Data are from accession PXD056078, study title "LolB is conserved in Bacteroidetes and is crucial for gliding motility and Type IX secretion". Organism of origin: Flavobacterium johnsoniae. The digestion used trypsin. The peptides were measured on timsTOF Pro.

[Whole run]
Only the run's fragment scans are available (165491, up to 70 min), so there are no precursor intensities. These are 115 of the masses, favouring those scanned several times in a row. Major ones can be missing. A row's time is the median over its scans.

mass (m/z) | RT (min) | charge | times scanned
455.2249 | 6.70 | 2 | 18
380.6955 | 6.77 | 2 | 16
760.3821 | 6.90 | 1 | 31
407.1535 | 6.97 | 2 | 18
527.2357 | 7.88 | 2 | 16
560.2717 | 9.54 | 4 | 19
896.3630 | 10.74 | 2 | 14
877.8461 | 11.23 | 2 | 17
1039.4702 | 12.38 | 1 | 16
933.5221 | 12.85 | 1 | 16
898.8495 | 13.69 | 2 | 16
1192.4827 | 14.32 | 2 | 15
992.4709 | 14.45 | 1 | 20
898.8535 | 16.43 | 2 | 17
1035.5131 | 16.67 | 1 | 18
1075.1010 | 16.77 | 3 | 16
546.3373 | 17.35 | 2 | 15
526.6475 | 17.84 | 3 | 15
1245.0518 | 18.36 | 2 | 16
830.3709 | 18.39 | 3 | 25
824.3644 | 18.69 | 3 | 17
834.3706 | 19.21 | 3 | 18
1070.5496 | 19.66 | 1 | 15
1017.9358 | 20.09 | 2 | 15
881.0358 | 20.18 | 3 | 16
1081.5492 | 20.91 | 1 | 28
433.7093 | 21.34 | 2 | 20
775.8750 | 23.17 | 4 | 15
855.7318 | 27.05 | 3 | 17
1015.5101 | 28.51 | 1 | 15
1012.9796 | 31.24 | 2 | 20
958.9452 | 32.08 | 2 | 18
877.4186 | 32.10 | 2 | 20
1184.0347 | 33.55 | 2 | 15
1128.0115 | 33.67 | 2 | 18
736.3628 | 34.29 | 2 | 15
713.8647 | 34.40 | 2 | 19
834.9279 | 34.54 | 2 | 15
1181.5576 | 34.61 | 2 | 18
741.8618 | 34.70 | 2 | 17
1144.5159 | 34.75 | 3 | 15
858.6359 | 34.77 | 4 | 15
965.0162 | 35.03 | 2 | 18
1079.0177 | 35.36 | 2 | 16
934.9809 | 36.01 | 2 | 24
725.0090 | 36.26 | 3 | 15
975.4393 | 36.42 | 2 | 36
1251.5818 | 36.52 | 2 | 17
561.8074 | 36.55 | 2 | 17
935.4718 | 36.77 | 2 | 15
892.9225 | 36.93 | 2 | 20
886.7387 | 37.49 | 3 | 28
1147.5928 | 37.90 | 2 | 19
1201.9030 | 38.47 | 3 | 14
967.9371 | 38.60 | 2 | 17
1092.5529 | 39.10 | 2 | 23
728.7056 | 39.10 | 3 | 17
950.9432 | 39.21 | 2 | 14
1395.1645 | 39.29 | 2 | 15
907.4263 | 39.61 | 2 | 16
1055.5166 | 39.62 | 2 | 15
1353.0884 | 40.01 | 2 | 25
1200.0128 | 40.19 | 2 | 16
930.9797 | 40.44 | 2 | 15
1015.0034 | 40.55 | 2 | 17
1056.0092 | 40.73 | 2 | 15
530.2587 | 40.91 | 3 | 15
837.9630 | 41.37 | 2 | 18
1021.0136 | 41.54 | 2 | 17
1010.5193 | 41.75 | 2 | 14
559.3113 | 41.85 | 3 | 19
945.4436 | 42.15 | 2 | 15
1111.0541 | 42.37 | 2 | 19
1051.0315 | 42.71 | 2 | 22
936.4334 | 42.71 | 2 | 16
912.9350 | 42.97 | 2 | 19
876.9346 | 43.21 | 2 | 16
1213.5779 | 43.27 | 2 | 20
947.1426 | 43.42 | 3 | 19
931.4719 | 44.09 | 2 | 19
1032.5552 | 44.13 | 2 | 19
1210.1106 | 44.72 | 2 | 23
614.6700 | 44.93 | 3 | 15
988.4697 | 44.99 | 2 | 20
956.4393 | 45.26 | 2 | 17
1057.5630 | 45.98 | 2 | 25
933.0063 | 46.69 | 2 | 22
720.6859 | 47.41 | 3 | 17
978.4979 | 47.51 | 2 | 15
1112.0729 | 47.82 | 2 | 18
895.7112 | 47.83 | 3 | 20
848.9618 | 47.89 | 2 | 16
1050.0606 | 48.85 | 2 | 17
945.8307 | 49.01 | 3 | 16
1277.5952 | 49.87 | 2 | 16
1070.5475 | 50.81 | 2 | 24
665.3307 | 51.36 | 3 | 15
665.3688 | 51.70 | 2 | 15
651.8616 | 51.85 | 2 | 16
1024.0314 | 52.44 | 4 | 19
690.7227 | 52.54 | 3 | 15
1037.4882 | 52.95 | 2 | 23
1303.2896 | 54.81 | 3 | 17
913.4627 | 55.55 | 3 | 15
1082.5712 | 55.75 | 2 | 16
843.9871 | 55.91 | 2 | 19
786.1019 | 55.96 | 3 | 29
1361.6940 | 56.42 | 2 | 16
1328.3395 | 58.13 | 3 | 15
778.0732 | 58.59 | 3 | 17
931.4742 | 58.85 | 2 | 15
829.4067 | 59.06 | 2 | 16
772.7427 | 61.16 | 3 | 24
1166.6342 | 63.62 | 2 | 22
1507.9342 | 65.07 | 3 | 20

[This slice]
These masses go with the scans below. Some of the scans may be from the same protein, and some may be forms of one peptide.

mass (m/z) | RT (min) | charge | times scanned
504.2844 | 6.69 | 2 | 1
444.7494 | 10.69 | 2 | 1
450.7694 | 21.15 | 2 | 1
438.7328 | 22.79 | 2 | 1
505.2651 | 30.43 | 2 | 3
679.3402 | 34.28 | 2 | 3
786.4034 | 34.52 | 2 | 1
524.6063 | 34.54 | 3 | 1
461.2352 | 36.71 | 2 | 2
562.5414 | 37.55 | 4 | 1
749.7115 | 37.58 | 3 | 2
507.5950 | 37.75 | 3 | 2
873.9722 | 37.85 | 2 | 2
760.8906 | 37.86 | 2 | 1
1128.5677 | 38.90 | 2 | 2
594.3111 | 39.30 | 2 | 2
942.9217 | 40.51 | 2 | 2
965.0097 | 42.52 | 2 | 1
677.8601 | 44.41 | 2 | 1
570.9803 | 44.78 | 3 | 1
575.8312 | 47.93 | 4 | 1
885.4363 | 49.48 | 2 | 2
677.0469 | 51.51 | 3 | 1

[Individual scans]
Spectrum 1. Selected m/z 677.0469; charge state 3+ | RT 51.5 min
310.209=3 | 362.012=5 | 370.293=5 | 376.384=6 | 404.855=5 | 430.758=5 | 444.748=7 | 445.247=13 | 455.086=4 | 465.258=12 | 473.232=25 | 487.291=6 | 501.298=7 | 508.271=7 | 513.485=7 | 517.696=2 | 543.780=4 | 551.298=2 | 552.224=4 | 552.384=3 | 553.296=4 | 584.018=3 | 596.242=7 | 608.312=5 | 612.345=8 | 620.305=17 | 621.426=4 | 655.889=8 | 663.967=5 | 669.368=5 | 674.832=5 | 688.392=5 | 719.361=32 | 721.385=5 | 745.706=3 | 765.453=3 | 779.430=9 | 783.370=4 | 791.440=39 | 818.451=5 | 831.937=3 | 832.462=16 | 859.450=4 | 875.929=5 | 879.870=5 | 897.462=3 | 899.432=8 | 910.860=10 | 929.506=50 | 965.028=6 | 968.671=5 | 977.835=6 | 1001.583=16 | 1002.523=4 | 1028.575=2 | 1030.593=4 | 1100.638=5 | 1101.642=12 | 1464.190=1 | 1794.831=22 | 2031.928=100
Top candidate: LAIDHQIPIVPIVFPDNK
Estimated probability: 90%
Fragment annotation: 310.209 internal PIV, 444.748 b8 2+, 465.258 y8 2+, 473.232 y4, 501.298 b9 2+, 620.305 y5, 655.889 b12 2+, 719.361 y6, 791.440 b7, 832.462 y7, 929.506 y8, 1001.583 b9, 1028.575 y9, 1100.638 b10

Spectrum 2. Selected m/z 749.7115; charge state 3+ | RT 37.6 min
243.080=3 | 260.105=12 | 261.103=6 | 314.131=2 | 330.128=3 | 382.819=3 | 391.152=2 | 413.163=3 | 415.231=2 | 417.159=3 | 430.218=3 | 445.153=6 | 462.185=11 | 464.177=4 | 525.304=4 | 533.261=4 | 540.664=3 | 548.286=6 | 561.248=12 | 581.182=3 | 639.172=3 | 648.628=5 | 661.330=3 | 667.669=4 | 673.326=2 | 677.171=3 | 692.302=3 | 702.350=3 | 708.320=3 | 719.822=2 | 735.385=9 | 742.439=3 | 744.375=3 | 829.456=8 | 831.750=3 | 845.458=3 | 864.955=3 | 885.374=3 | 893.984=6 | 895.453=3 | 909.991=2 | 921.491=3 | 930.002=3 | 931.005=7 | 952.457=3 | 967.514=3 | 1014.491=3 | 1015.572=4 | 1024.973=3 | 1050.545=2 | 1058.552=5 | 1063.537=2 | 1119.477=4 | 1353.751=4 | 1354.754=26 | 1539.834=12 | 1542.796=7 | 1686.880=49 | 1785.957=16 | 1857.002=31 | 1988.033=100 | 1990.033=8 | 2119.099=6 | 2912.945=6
Top candidate: MQMAVFADPEIGKPAITHYK
Estimated probability: 90%
Fragment annotation: 243.080 b2-NH3, 260.105 b2, 391.152 b3, 415.231 y7 2+, 445.153 b4-NH3, 462.185 b4, 525.304 internal PEIGK, 533.261 a5, 548.286 y4, 561.248 b5, 708.320 b6, 829.456 y7, 1058.552 y19 2+, 1353.751 y12, 1539.834 y14, 1686.880 y15, 1785.957 y16, 1857.002 y17, 1988.033 y18

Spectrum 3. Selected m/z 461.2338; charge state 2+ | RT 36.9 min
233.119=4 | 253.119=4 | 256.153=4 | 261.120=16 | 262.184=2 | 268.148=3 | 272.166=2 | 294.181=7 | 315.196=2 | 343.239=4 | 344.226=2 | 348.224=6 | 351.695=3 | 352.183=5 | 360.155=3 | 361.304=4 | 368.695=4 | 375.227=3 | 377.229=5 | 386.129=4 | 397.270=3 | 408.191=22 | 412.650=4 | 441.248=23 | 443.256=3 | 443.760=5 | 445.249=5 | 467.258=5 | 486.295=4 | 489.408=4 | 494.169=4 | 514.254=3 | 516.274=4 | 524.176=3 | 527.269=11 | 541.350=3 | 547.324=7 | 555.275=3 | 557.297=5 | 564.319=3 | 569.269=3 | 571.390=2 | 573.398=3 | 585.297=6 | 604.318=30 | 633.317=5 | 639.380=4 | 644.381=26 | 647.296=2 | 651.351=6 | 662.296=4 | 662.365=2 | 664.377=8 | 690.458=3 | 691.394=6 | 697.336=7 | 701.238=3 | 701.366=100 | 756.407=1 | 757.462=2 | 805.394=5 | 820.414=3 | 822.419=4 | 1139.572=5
Top candidate: GYPYFFK
Estimated probability: 90%
Fragment annotation: 294.181 y2, 408.191 internal PYF, 441.248 y3, 604.318 y4, 701.366 y5

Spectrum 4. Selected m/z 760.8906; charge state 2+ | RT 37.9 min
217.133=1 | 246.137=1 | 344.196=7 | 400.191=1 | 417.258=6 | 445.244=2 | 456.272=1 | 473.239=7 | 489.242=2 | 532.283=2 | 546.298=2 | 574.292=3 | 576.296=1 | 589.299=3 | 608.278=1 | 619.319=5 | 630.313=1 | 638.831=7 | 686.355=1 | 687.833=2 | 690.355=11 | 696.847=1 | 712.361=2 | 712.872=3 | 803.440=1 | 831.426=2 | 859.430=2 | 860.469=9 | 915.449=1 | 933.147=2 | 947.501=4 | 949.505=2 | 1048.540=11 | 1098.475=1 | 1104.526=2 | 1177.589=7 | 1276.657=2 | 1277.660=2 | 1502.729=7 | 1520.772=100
Top candidate: PFVETSGLASDNRK
Estimated probability: 99%
Fragment annotation: 217.133 a2, 344.196 b3, 417.258 y3, 445.244 a4, 473.239 b4, 532.283 y4, 546.298 a5, 574.292 b5, 589.299 y11 2+, 619.319 y5, 630.313 y12-NH3 2+, 638.831 y12 2+, 687.833 b13 2+, 690.355 y6, 712.361 y13 2+, 803.440 y7, 831.426 b8, 860.469 y8, 947.501 y9, 1048.540 y10, 1104.526 b11, 1177.589 y11, 1276.657 y12, 1277.660 y12 13C, 1520.772 parent

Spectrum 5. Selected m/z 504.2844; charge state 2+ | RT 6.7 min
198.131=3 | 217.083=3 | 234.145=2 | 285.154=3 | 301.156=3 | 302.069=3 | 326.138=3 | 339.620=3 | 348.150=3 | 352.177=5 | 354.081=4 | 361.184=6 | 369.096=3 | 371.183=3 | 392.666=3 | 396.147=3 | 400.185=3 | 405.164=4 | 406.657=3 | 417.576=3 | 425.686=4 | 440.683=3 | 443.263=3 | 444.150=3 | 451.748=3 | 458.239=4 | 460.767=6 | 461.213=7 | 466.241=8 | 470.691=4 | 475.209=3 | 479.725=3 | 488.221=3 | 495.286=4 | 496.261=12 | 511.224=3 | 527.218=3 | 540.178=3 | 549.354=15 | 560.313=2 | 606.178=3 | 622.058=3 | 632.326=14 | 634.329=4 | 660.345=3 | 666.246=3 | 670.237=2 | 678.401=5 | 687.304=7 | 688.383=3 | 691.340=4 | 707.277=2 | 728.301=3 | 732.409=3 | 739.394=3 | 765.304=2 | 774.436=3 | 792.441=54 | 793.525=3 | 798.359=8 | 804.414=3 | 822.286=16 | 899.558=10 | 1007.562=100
Top candidate: SKNEVFKR
Estimated probability: 65%
Fragment annotation: 460.767 y7 2+, 495.286 parent-H2O 2+, 549.354 y4, 678.401 y5, 774.436 y6-H2O, 792.441 y6, 1007.562 parent

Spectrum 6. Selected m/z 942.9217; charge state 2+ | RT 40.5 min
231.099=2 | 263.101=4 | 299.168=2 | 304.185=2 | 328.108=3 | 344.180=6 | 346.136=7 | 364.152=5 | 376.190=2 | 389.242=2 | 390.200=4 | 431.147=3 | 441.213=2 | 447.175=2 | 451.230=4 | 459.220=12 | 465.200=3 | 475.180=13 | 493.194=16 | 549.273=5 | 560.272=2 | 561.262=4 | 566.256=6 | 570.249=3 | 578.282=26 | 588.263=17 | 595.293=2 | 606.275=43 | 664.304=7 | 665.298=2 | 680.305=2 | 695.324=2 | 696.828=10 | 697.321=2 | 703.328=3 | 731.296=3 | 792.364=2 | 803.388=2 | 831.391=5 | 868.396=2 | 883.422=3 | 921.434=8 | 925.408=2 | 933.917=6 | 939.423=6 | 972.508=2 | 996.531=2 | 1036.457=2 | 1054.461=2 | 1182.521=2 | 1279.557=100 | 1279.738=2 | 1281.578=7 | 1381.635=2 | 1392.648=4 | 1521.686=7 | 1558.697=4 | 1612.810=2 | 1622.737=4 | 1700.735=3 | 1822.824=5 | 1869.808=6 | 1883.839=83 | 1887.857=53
Top candidate: FDTELPQDFQDC[Carbamidomethyl]IEK
Estimated probability: 70%
Other contenders: FDTELPQDFQDC[Carbamidomethyl]LEK, probability 30%
Mass alone cannot separate the I and L versions.
Fragment annotation for the first candidate: 231.099 internal TE, 263.101 b2, 344.180 internal TEL, 346.136 b3-H2O, 364.152 b3, 389.242 y3, 465.200 a4, 475.180 b4-H2O, 493.194 b4, 549.273 y4, 578.282 a5, 588.263 b5-H2O, 606.275 b5, 664.304 y5, 696.828 y11 2+, 703.328 b6, 731.296 internal PQDFQD, 792.364 y6, 831.391 b7, 933.917 parent-H2O 2+, 939.423 y7, 1036.457 y8-H2O, 1054.461 y8, 1182.521 y9, 1279.557 y10, 1392.648 y11, 1521.686 y12, 1622.737 y13

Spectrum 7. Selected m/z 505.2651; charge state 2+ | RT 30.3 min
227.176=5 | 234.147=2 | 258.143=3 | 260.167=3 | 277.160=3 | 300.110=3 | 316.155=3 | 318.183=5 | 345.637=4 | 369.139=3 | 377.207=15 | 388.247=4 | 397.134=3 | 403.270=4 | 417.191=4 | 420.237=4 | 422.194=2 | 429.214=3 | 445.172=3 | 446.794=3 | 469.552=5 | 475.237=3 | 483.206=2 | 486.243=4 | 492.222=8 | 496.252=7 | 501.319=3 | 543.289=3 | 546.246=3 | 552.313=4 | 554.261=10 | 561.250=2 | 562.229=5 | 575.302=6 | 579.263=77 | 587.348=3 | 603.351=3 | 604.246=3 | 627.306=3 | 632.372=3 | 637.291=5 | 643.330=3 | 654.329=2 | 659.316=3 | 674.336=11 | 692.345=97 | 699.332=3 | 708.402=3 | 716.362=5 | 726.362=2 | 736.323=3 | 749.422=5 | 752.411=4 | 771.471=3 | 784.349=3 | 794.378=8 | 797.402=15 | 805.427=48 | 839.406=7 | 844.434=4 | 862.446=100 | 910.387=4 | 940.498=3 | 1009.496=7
Top candidate: FGLISDTEK
Estimated probability: 99%
Fragment annotation: 227.176 internal LI, 258.143 y2-H2O, 318.183 b3, 377.207 y3, 492.222 y4, 496.252 parent-H2O 2+, 561.250 y5-H2O, 562.229 y5-NH3, 579.263 y5, 674.336 y6-H2O, 692.345 y6, 716.362 b7-H2O, 805.427 y7, 844.434 y8-H2O, 862.446 y8

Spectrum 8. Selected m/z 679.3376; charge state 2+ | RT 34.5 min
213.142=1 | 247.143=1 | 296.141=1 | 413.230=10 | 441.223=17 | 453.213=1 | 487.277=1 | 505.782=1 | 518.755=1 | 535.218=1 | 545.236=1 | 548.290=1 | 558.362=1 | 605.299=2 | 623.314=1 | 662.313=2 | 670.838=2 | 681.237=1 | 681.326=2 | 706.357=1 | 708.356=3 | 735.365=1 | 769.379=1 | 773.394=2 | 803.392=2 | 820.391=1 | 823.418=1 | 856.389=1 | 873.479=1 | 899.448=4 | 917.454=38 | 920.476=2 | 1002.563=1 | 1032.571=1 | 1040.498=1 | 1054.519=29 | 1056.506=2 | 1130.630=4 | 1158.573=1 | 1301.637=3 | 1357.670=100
Top candidate: GFVHPNTGELMR
Estimated probability: 99%
Fragment annotation: 413.230 a4, 441.223 b4, 518.755 y9-H2O 2+, 548.290 y4, 605.299 y5, 706.357 y6, 735.365 b7-H2O, 820.391 y7, 899.448 y8-H2O, 917.454 y8, 1054.519 y9, 1357.670 parent

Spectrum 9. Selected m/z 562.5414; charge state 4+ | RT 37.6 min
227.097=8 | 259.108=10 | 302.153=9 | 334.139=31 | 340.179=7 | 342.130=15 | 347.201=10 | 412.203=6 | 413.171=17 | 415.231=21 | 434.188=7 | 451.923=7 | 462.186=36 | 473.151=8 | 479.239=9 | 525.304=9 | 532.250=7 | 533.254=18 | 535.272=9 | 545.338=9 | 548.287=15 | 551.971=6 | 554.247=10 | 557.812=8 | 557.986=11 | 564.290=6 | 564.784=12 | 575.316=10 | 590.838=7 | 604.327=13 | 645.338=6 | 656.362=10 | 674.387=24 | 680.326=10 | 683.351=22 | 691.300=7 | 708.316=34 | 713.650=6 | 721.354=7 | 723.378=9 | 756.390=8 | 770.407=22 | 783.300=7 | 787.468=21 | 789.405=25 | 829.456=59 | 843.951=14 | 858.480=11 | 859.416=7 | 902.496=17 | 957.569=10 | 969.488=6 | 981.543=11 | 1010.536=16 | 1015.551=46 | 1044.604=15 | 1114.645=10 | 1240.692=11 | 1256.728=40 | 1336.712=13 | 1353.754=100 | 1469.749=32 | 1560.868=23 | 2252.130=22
Same neutral mass as scan 2, in a different charge state and at about the same time. Recurring here: scan 2's b4, b6, y4, y7, y7 2+ and y12.
Top candidate: MQMAVFADPEIGKPAITHYK
Estimated probability: 90%
Fragment annotation: 302.153 internal MAV, 334.139 internal FAD, 342.130 internal DPE, 415.231 y7 2+, 434.188 a4, 451.923 y12 3+, 462.186 b4, 525.304 internal PEIGK, 548.287 y4, 680.326 a6, 683.351 internal PAITHY, 691.300 b6-NH3, 708.316 b6, 770.407 y14 2+, 829.456 y7, 843.951 y15 2+, 957.569 y8, 969.488 b18 2+, 1336.712 y12-NH3, 1353.754 y12

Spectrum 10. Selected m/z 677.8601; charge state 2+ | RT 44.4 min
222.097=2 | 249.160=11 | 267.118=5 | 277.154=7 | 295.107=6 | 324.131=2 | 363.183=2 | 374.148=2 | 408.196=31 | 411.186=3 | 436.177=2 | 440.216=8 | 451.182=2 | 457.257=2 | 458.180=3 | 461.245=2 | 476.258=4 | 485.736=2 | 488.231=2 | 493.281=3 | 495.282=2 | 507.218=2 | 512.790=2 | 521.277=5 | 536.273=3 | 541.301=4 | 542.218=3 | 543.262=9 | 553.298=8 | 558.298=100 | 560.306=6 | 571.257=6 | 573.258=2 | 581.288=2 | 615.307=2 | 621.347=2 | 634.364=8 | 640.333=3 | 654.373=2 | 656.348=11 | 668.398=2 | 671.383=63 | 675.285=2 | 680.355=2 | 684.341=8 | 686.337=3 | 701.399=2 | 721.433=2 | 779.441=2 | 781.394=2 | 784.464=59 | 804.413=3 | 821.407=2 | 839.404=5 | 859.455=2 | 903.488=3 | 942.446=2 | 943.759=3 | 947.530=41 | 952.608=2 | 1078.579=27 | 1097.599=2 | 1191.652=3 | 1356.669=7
Top candidate: YLMYLIPNATR
Estimated probability: 99%
Fragment annotation: 249.160 a2, 277.154 b2, 408.196 b3, 461.245 y4, 521.277 internal LMYL, 543.262 a4, 558.298 y5, 571.257 b4, 656.348 a5, 671.383 y6, 684.341 b5, 784.464 y7, 947.530 y8, 1191.652 y10

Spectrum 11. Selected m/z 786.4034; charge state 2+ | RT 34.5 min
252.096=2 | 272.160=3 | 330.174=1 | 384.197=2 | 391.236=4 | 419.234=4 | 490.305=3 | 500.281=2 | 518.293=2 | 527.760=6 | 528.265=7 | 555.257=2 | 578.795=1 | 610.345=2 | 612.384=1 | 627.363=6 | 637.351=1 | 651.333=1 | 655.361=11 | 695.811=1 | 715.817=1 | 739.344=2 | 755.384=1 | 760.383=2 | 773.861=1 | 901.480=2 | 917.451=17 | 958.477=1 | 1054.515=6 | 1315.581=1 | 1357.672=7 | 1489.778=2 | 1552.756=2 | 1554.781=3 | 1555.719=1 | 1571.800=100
Compared with scan 8, this peptide measures about 214.13 Da heavier. The peaks in common include that scan's y8 and y9. Moved by the same mass: scan 8's b4 to 655.361 (b6 here).
Top candidate: TLGFVHPNTGELMR
Estimated probability: 90%
Fragment annotation: 272.160 b3, 391.236 a4, 419.234 b4, 490.305 a5, 500.281 b5-H2O, 518.293 b5, 527.760 y9 2+, 528.265 y9 2+ 13C, 627.363 a6, 637.351 b6-H2O, 655.361 b6, 917.451 y8, 1054.515 y9, 1357.672 y12, 1571.800 parent

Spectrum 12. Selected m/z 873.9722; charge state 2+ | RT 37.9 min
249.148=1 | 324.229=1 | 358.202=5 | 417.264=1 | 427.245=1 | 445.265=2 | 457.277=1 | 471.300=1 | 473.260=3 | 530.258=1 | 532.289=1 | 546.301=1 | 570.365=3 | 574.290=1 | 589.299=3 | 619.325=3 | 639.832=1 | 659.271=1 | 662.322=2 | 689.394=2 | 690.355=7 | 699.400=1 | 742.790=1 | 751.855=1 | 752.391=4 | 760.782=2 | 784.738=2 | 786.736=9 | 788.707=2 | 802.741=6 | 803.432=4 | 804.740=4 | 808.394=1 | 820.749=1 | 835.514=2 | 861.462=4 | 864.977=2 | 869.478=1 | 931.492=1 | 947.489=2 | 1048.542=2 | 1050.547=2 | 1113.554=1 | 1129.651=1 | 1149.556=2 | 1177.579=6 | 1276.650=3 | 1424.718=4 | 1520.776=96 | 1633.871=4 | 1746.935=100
Compared with scan 4, the neutral mass is about 226.16 Da heavier. Shared peaks include scan 4's y5, y6, y7, y9, y10, y11, y11 2+ and y12. Shifted by that mass: scan 4's b3 to 570.365 (b5 here), b4 to 699.400 (b6 here).
Top candidate: ILPFVETSGLASDNRK
Estimated probability: 99%
Fragment annotation: 324.229 b3, 417.264 y3, 471.300 b4, 532.289 y4, 570.365 b5, 574.290 internal PFVET, 589.299 y11 2+, 619.325 y5, 690.355 y6, 699.400 b6, 803.432 y7, 864.977 parent-H2O 2+, 869.478 b8-H2O, 947.489 y9, 1048.542 y10, 1177.579 y11, 1276.650 y12, 1520.776 y14, 1633.871 y15, 1746.935 parent

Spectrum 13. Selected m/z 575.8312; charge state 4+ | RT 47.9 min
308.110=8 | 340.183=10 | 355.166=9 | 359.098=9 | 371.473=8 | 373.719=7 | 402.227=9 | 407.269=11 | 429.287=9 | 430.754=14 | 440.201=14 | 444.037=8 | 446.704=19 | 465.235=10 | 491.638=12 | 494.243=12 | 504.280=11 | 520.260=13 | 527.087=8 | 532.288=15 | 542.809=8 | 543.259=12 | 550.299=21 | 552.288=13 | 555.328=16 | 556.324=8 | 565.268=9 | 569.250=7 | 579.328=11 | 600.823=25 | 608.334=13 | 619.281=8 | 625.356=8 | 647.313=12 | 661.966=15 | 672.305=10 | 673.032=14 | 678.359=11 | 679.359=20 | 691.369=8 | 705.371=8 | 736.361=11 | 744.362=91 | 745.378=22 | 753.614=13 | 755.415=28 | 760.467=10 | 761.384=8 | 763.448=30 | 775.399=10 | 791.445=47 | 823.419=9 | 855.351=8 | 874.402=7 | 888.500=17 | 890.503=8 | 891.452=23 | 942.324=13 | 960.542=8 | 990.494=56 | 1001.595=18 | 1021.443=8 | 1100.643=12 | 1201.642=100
Compared with scan 1, this peptide measures about 271.18 Da heavier. Recurring here: that scan's b7, b9 and b10.
Top candidate: LAIDHQIPIVPIVFPDNKDR
Estimated probability: 90%
Fragment annotation: 407.269 internal PIVP, 532.288 y4, 550.299 b5, 552.288 y9 2+, 600.823 y10 2+, 647.313 y5, 678.359 b6, 744.362 y6, 755.415 y13 2+, 763.448 a7, 791.445 b7, 874.402 y7-NH3, 888.500 b8, 990.494 y8, 1001.595 b9, 1100.643 b10

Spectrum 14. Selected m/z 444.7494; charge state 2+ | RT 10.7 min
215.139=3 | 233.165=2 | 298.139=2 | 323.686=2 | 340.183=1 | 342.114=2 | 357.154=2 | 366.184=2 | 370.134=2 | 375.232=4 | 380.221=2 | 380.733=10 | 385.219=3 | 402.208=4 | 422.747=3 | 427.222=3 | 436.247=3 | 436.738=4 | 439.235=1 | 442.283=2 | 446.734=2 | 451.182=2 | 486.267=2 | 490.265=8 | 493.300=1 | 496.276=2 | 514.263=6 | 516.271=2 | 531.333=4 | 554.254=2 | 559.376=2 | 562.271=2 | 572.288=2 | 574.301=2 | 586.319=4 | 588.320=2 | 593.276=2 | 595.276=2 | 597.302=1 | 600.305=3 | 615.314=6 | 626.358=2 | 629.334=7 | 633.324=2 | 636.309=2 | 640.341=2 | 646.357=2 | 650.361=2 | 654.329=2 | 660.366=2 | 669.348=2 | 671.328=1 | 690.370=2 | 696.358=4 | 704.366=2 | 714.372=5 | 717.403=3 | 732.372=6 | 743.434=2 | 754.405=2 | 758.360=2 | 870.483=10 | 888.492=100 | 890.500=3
Top candidate: ELRDTVR
Estimated probability: 99%
Fragment annotation: 215.139 a2, 323.686 y5 2+, 375.232 y3, 380.221 y6 2+, 486.267 a4, 490.265 y4, 514.263 b4, 597.302 b5-H2O, 615.314 b5, 629.334 y5-NH3, 646.357 y5, 696.358 b6-H2O, 714.372 b6, 888.492 parent

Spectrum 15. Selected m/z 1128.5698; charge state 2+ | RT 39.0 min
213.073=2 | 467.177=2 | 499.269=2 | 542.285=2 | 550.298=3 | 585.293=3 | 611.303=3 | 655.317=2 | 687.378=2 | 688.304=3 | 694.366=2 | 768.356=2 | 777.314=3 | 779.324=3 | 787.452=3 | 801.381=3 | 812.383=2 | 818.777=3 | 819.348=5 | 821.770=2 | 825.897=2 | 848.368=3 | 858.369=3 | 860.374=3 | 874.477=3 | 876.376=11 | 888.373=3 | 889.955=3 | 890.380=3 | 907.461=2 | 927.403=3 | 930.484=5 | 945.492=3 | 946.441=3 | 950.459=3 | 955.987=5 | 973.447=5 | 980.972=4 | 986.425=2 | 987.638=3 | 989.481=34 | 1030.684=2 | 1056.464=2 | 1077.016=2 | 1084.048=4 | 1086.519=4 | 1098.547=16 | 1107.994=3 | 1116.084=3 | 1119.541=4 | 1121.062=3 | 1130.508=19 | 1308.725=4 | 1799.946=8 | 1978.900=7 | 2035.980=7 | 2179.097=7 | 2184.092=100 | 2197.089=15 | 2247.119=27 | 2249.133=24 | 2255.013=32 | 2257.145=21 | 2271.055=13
Top candidate: no reliable match

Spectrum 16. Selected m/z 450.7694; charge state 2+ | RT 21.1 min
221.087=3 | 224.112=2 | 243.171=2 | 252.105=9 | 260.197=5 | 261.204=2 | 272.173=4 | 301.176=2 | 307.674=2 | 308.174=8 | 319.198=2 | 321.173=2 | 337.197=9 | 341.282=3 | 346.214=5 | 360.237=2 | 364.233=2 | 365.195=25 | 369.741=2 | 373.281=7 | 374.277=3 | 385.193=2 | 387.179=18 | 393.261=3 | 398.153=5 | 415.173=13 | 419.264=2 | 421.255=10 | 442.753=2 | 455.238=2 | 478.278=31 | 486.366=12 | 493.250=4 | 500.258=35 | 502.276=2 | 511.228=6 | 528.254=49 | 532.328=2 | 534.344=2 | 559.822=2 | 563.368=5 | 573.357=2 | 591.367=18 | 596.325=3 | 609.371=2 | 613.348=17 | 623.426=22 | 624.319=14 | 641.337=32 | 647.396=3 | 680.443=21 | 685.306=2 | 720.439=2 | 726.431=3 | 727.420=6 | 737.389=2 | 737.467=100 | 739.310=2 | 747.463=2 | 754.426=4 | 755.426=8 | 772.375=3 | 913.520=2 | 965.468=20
Top candidate: YGGHLILK
Estimated probability: 99%
Fragment annotation: 243.171 y2-NH3, 260.197 y2, 308.174 internal GHL, 321.173 b6 2+, 364.233 internal HLI, 365.195 internal GGHL, 373.281 y3, 387.179 a4, 415.173 b4, 421.255 internal GHLI, 486.366 y4, 500.258 a5, 528.254 b5, 613.348 a6, 623.426 y5, 641.337 b6, 680.443 y6, 720.439 y7-NH3, 726.431 a7, 737.467 y7, 754.426 b7

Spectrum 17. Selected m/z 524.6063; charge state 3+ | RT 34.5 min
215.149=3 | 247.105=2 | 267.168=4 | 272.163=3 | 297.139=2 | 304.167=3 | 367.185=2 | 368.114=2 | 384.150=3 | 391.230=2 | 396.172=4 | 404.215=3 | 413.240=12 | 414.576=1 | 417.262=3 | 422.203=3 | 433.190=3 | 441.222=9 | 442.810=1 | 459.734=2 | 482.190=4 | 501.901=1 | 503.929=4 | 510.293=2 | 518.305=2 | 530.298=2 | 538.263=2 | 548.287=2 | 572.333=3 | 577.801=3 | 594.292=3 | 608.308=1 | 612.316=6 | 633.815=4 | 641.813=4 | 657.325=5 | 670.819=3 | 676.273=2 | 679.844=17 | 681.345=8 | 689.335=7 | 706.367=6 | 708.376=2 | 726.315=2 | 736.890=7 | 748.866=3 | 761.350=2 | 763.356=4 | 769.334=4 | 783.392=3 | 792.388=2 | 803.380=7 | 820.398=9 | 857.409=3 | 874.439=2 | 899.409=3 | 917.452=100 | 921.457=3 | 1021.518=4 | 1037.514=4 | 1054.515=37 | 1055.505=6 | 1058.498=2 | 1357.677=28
The same neutral mass as scan 11, at another charge and at about the same time. Recurring here: scan 11's b3, b5, y8, y9 and y12.
Top candidate: TLGFVHPNTGELMR
Estimated probability: 99%
Fragment annotation: 272.163 b3, 304.167 internal GFV, 518.305 b5, 548.287 y4, 633.815 b12 2+, 641.813 y11-H2O 2+, 670.819 y12-NH3 2+, 689.335 y6-NH3, 706.367 y6, 803.380 y7-NH3, 820.398 y7, 917.452 y8, 1054.515 y9, 1357.677 y12

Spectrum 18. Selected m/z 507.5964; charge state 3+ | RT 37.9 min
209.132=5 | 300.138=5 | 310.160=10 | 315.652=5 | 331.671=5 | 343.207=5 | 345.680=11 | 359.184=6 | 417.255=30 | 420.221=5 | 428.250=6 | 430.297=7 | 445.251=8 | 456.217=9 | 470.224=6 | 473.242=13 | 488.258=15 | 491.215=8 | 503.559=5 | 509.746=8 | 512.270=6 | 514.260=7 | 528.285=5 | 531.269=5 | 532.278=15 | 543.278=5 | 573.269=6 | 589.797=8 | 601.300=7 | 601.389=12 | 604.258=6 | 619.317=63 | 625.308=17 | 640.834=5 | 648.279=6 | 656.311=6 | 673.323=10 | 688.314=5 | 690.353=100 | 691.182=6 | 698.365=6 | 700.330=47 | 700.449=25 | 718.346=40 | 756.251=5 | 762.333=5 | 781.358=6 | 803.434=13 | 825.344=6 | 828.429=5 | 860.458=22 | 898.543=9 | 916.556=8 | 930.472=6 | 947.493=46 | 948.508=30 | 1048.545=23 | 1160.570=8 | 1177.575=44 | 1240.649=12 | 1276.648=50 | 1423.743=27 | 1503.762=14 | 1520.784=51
The same neutral mass as scan 4, at another charge and at about the same time. Recurring here: scan 4's y5, y6, y7, y8, y9, y10, y11 and y12.
Top candidate: PFVETSGLASDNRK
Estimated probability: 99%
Fragment annotation: 209.132 y3 2+, 310.160 y5 2+, 345.680 y6 2+, 417.255 y3, 473.242 b4, 532.278 y4, 601.300 y5-H2O, 619.317 y5, 673.323 y6-NH3, 690.353 y6, 700.330 b7-H2O, 718.346 b7, 803.434 y7, 860.458 y8, 930.472 y9-NH3, 947.493 y9, 1048.545 y10, 1160.570 y11-NH3, 1177.575 y11, 1276.648 y12, 1423.743 y13

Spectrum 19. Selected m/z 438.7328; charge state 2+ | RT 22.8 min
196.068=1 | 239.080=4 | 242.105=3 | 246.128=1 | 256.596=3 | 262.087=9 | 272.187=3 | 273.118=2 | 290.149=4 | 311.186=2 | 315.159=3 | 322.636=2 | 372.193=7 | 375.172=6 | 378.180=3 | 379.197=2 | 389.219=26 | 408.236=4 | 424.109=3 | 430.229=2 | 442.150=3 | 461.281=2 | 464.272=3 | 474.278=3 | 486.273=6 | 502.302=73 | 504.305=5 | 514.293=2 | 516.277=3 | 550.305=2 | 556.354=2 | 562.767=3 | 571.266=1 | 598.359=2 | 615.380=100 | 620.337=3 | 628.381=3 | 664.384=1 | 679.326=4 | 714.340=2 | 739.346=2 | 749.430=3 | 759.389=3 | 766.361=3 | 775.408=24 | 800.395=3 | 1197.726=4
Top candidate: TC[Carbamidomethyl]ILVDR
Estimated probability: 99%
Fragment annotation: 262.087 b2, 273.118 y2-NH3, 290.149 y2, 372.193 y3-NH3, 375.172 b3, 389.219 y3, 430.229 parent-NH3 2+, 502.302 y4, 598.359 y5-NH3, 615.380 y5, 775.408 y6

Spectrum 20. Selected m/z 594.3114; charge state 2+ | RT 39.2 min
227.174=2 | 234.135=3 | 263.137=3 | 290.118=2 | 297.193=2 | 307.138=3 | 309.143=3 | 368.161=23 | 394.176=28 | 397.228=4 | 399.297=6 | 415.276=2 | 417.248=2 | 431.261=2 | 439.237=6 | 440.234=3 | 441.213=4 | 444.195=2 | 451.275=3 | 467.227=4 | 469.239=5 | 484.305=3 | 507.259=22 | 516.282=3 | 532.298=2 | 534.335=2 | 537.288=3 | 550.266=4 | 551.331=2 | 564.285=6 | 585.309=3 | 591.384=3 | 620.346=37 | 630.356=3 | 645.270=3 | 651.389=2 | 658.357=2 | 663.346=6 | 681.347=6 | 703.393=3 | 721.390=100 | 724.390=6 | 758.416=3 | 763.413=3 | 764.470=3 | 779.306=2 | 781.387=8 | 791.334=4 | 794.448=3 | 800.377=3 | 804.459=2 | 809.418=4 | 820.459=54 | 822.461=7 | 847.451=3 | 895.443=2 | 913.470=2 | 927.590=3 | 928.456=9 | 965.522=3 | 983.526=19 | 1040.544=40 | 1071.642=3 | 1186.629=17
Top candidate: FGYVTLISC[Carbamidomethyl]K
Estimated probability: 99%
Fragment annotation: 227.174 internal LI, 263.137 internal YV, 290.118 y2-NH3, 368.161 b3, 394.176 y3, 439.237 a4, 467.227 b4, 507.259 y4, 550.266 b5-H2O, 585.309 parent-H2O 2+, 620.346 y5, 663.346 b6-H2O, 721.390 y6, 794.448 b7, 820.459 y7, 965.522 y8-H2O, 983.526 y8, 1040.544 y9

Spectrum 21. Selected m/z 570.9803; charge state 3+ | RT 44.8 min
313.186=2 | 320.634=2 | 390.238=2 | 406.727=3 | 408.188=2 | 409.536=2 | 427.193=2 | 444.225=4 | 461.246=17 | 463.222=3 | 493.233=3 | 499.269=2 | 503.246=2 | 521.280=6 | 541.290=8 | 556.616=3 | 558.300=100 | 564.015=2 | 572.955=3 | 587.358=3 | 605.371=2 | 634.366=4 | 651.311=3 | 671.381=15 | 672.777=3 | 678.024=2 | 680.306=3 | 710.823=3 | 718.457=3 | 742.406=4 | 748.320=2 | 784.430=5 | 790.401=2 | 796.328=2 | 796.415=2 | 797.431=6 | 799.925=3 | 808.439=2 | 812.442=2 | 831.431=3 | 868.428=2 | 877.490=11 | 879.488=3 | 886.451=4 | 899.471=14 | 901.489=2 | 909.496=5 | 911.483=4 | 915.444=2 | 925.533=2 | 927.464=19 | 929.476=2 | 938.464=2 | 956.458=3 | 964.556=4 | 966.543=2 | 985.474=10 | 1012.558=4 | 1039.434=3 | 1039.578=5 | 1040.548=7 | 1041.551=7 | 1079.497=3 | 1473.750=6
Against scan 10, this peptide measures about 356.21 Da heavier. The peaks in common include scan 10's y4, y5 and y6. Moved by the same mass: scan 10's b4 to 927.464 (b7 here), b5 to 1040.548 (b8 here).
Top candidate: IDKYLMYLIPNATR
Estimated probability: 90%
Fragment annotation: 390.238 internal YLI, 461.246 y4, 503.246 b4-NH3, 521.280 internal LMYL, 558.300 y5, 671.381 y6, 899.471 a7, 927.464 b7, 1012.558 a8, 1040.548 b8, 1041.551 b8 13C

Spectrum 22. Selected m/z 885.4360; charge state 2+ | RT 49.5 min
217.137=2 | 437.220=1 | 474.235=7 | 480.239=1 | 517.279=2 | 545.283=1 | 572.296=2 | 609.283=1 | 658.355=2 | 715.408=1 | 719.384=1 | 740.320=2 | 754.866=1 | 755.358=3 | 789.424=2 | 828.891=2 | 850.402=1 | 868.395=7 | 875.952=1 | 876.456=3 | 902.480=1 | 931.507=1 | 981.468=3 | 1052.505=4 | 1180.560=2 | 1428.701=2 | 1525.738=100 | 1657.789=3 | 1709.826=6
Top candidate: IMPTFQALQMEDFAK
Estimated probability: 99%
Fragment annotation: 217.137 a2, 474.235 internal PTFQ, 480.239 y4, 572.296 b5-H2O, 609.283 y5, 658.355 internal PTFQAL, 740.320 y6, 754.866 y13-NH3 2+, 828.891 y14 2+, 868.395 y7, 902.480 b8, 981.468 y8, 1052.505 y9, 1180.560 y10, 1428.701 y12, 1525.738 y13

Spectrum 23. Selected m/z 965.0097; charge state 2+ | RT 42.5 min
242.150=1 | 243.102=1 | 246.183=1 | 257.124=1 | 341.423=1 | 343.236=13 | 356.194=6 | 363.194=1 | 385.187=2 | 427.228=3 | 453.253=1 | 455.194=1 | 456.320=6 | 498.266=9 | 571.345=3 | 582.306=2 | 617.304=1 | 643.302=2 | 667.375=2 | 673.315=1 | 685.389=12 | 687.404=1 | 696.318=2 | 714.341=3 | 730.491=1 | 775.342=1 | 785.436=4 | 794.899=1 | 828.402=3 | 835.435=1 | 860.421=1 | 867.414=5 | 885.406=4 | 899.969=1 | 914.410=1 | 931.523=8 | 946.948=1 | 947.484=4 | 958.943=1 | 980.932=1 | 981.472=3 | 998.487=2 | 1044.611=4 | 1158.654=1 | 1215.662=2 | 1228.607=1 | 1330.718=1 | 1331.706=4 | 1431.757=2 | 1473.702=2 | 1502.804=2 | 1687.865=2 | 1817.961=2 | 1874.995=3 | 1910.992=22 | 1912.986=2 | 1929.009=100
Top candidate: IQNAATDGNIFVNDIPVK
Estimated probability: 99%
Fragment annotation: 242.150 b2, 246.183 y2, 257.124 internal NAA, 343.236 y3, 356.194 b3, 427.228 b4, 456.320 y4, 498.266 b5, 571.345 y5, 667.375 y6-H2O, 685.389 y6, 714.341 b7, 835.435 y16-H2O 2+, 885.406 b9, 899.969 y17-NH3 2+, 931.523 y8, 981.472 b10-NH3, 998.487 b10, 1044.611 y9, 1158.654 y10, 1215.662 y11, 1330.718 y12, 1431.757 y13, 1473.702 b14, 1502.804 y14, 1687.865 y16, 1929.009 parent

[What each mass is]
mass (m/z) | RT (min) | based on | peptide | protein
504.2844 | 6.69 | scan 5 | SKNEVFKR (uncertain) | 1-acyl-sn-glycerol-3-phosphate acyltransferase (A5FLA3), if the peptide is right
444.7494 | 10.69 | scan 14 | ELRDTVR | 1-acyl-sn-glycerol-3-phosphate acyltransferase (A5FLA3)
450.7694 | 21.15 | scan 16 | YGGHLILK | Pseudouridine synthase (A0A1M5M353)
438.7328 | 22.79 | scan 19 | TC[Carbamidomethyl]ILVDR | 1-acyl-sn-glycerol-3-phosphate acyltransferase (A5FLA3)
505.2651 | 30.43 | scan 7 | FGLISDTEK | Uncharacterized protein (A5FLG4)
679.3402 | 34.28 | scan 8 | GFVHPNTGELMR | Pseudouridine synthase (A0A1M5M353)
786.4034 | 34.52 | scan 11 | TLGFVHPNTGELMR | Pseudouridine synthase (A0A1M5M353)
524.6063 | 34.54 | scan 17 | TLGFVHPNTGELMR | Pseudouridine synthase (A0A1M5M353)
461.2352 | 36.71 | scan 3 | GYPYFFK | 1-acyl-sn-glycerol-3-phosphate acyltransferase (A5FLA3)
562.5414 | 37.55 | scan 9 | MQMAVFADPEIGKPAITHYK | Pseudouridine synthase (A0A1M5M353)
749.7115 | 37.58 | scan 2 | MQMAVFADPEIGKPAITHYK | Pseudouridine synthase (A0A1M5M353)
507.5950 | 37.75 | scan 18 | PFVETSGLASDNRK | 1-acyl-sn-glycerol-3-phosphate acyltransferase (A5FLA3)
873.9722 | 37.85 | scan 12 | ILPFVETSGLASDNRK | 1-acyl-sn-glycerol-3-phosphate acyltransferase (A5FLA3)
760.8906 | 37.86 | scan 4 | PFVETSGLASDNRK | 1-acyl-sn-glycerol-3-phosphate acyltransferase (A5FLA3)
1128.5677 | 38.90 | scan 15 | unknown | -
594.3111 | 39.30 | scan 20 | FGYVTLISC[Carbamidomethyl]K | Pseudouridine synthase (A0A1M5M353)
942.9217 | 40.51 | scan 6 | FDTELPQDFQDC[Carbamidomethyl]IEK (I or L uncertain) | Pseudouridine synthase (A0A1M5M353)
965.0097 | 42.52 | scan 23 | IQNAATDGNIFVNDIPVK | Pseudouridine synthase (A0A1M5M353)
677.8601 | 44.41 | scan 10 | YLMYLIPNATR | Pseudouridine synthase (A0A1M5M353)
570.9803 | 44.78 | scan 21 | IDKYLMYLIPNATR | Pseudouridine synthase (A0A1M5M353)
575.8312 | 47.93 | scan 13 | LAIDHQIPIVPIVFPDNKDR | 1-acyl-sn-glycerol-3-phosphate acyltransferase (A5FLA3)
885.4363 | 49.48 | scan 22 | IMPTFQALQMEDFAK | Uncharacterized protein (A5FLG4)
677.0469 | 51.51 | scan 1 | LAIDHQIPIVPIVFPDNK | 1-acyl-sn-glycerol-3-phosphate acyltransferase (A5FLA3)

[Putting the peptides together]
- Scans 1, 3, 4, 12, 13, 14, 18 and 19: 7 peptides of 1-acyl-sn-glycerol-3-phosphate acyltransferase (Fjoh_0989, A5FLA3). These scans cover residues 40-46, 121-127, 176-195 and 212-234 of its 251 residues. Scan 5 may belong here too.
- Scans 2, 6, 8, 9, 10, 11, 16, 17, 20, 21 and 23: 9 peptides of Pseudouridine synthase (SAMN05444388_10430, A0A1M5M353). These scans cover residues 32-45, 48-65, 212-231, 236-245, 271-278 and 305-333 of its 347 residues.
- Scans 7 and 22: 2 peptides of Uncharacterized protein (Fjoh_0923, A5FLG4). These scans cover residues 111-119 and 173-187 of its 216 residues.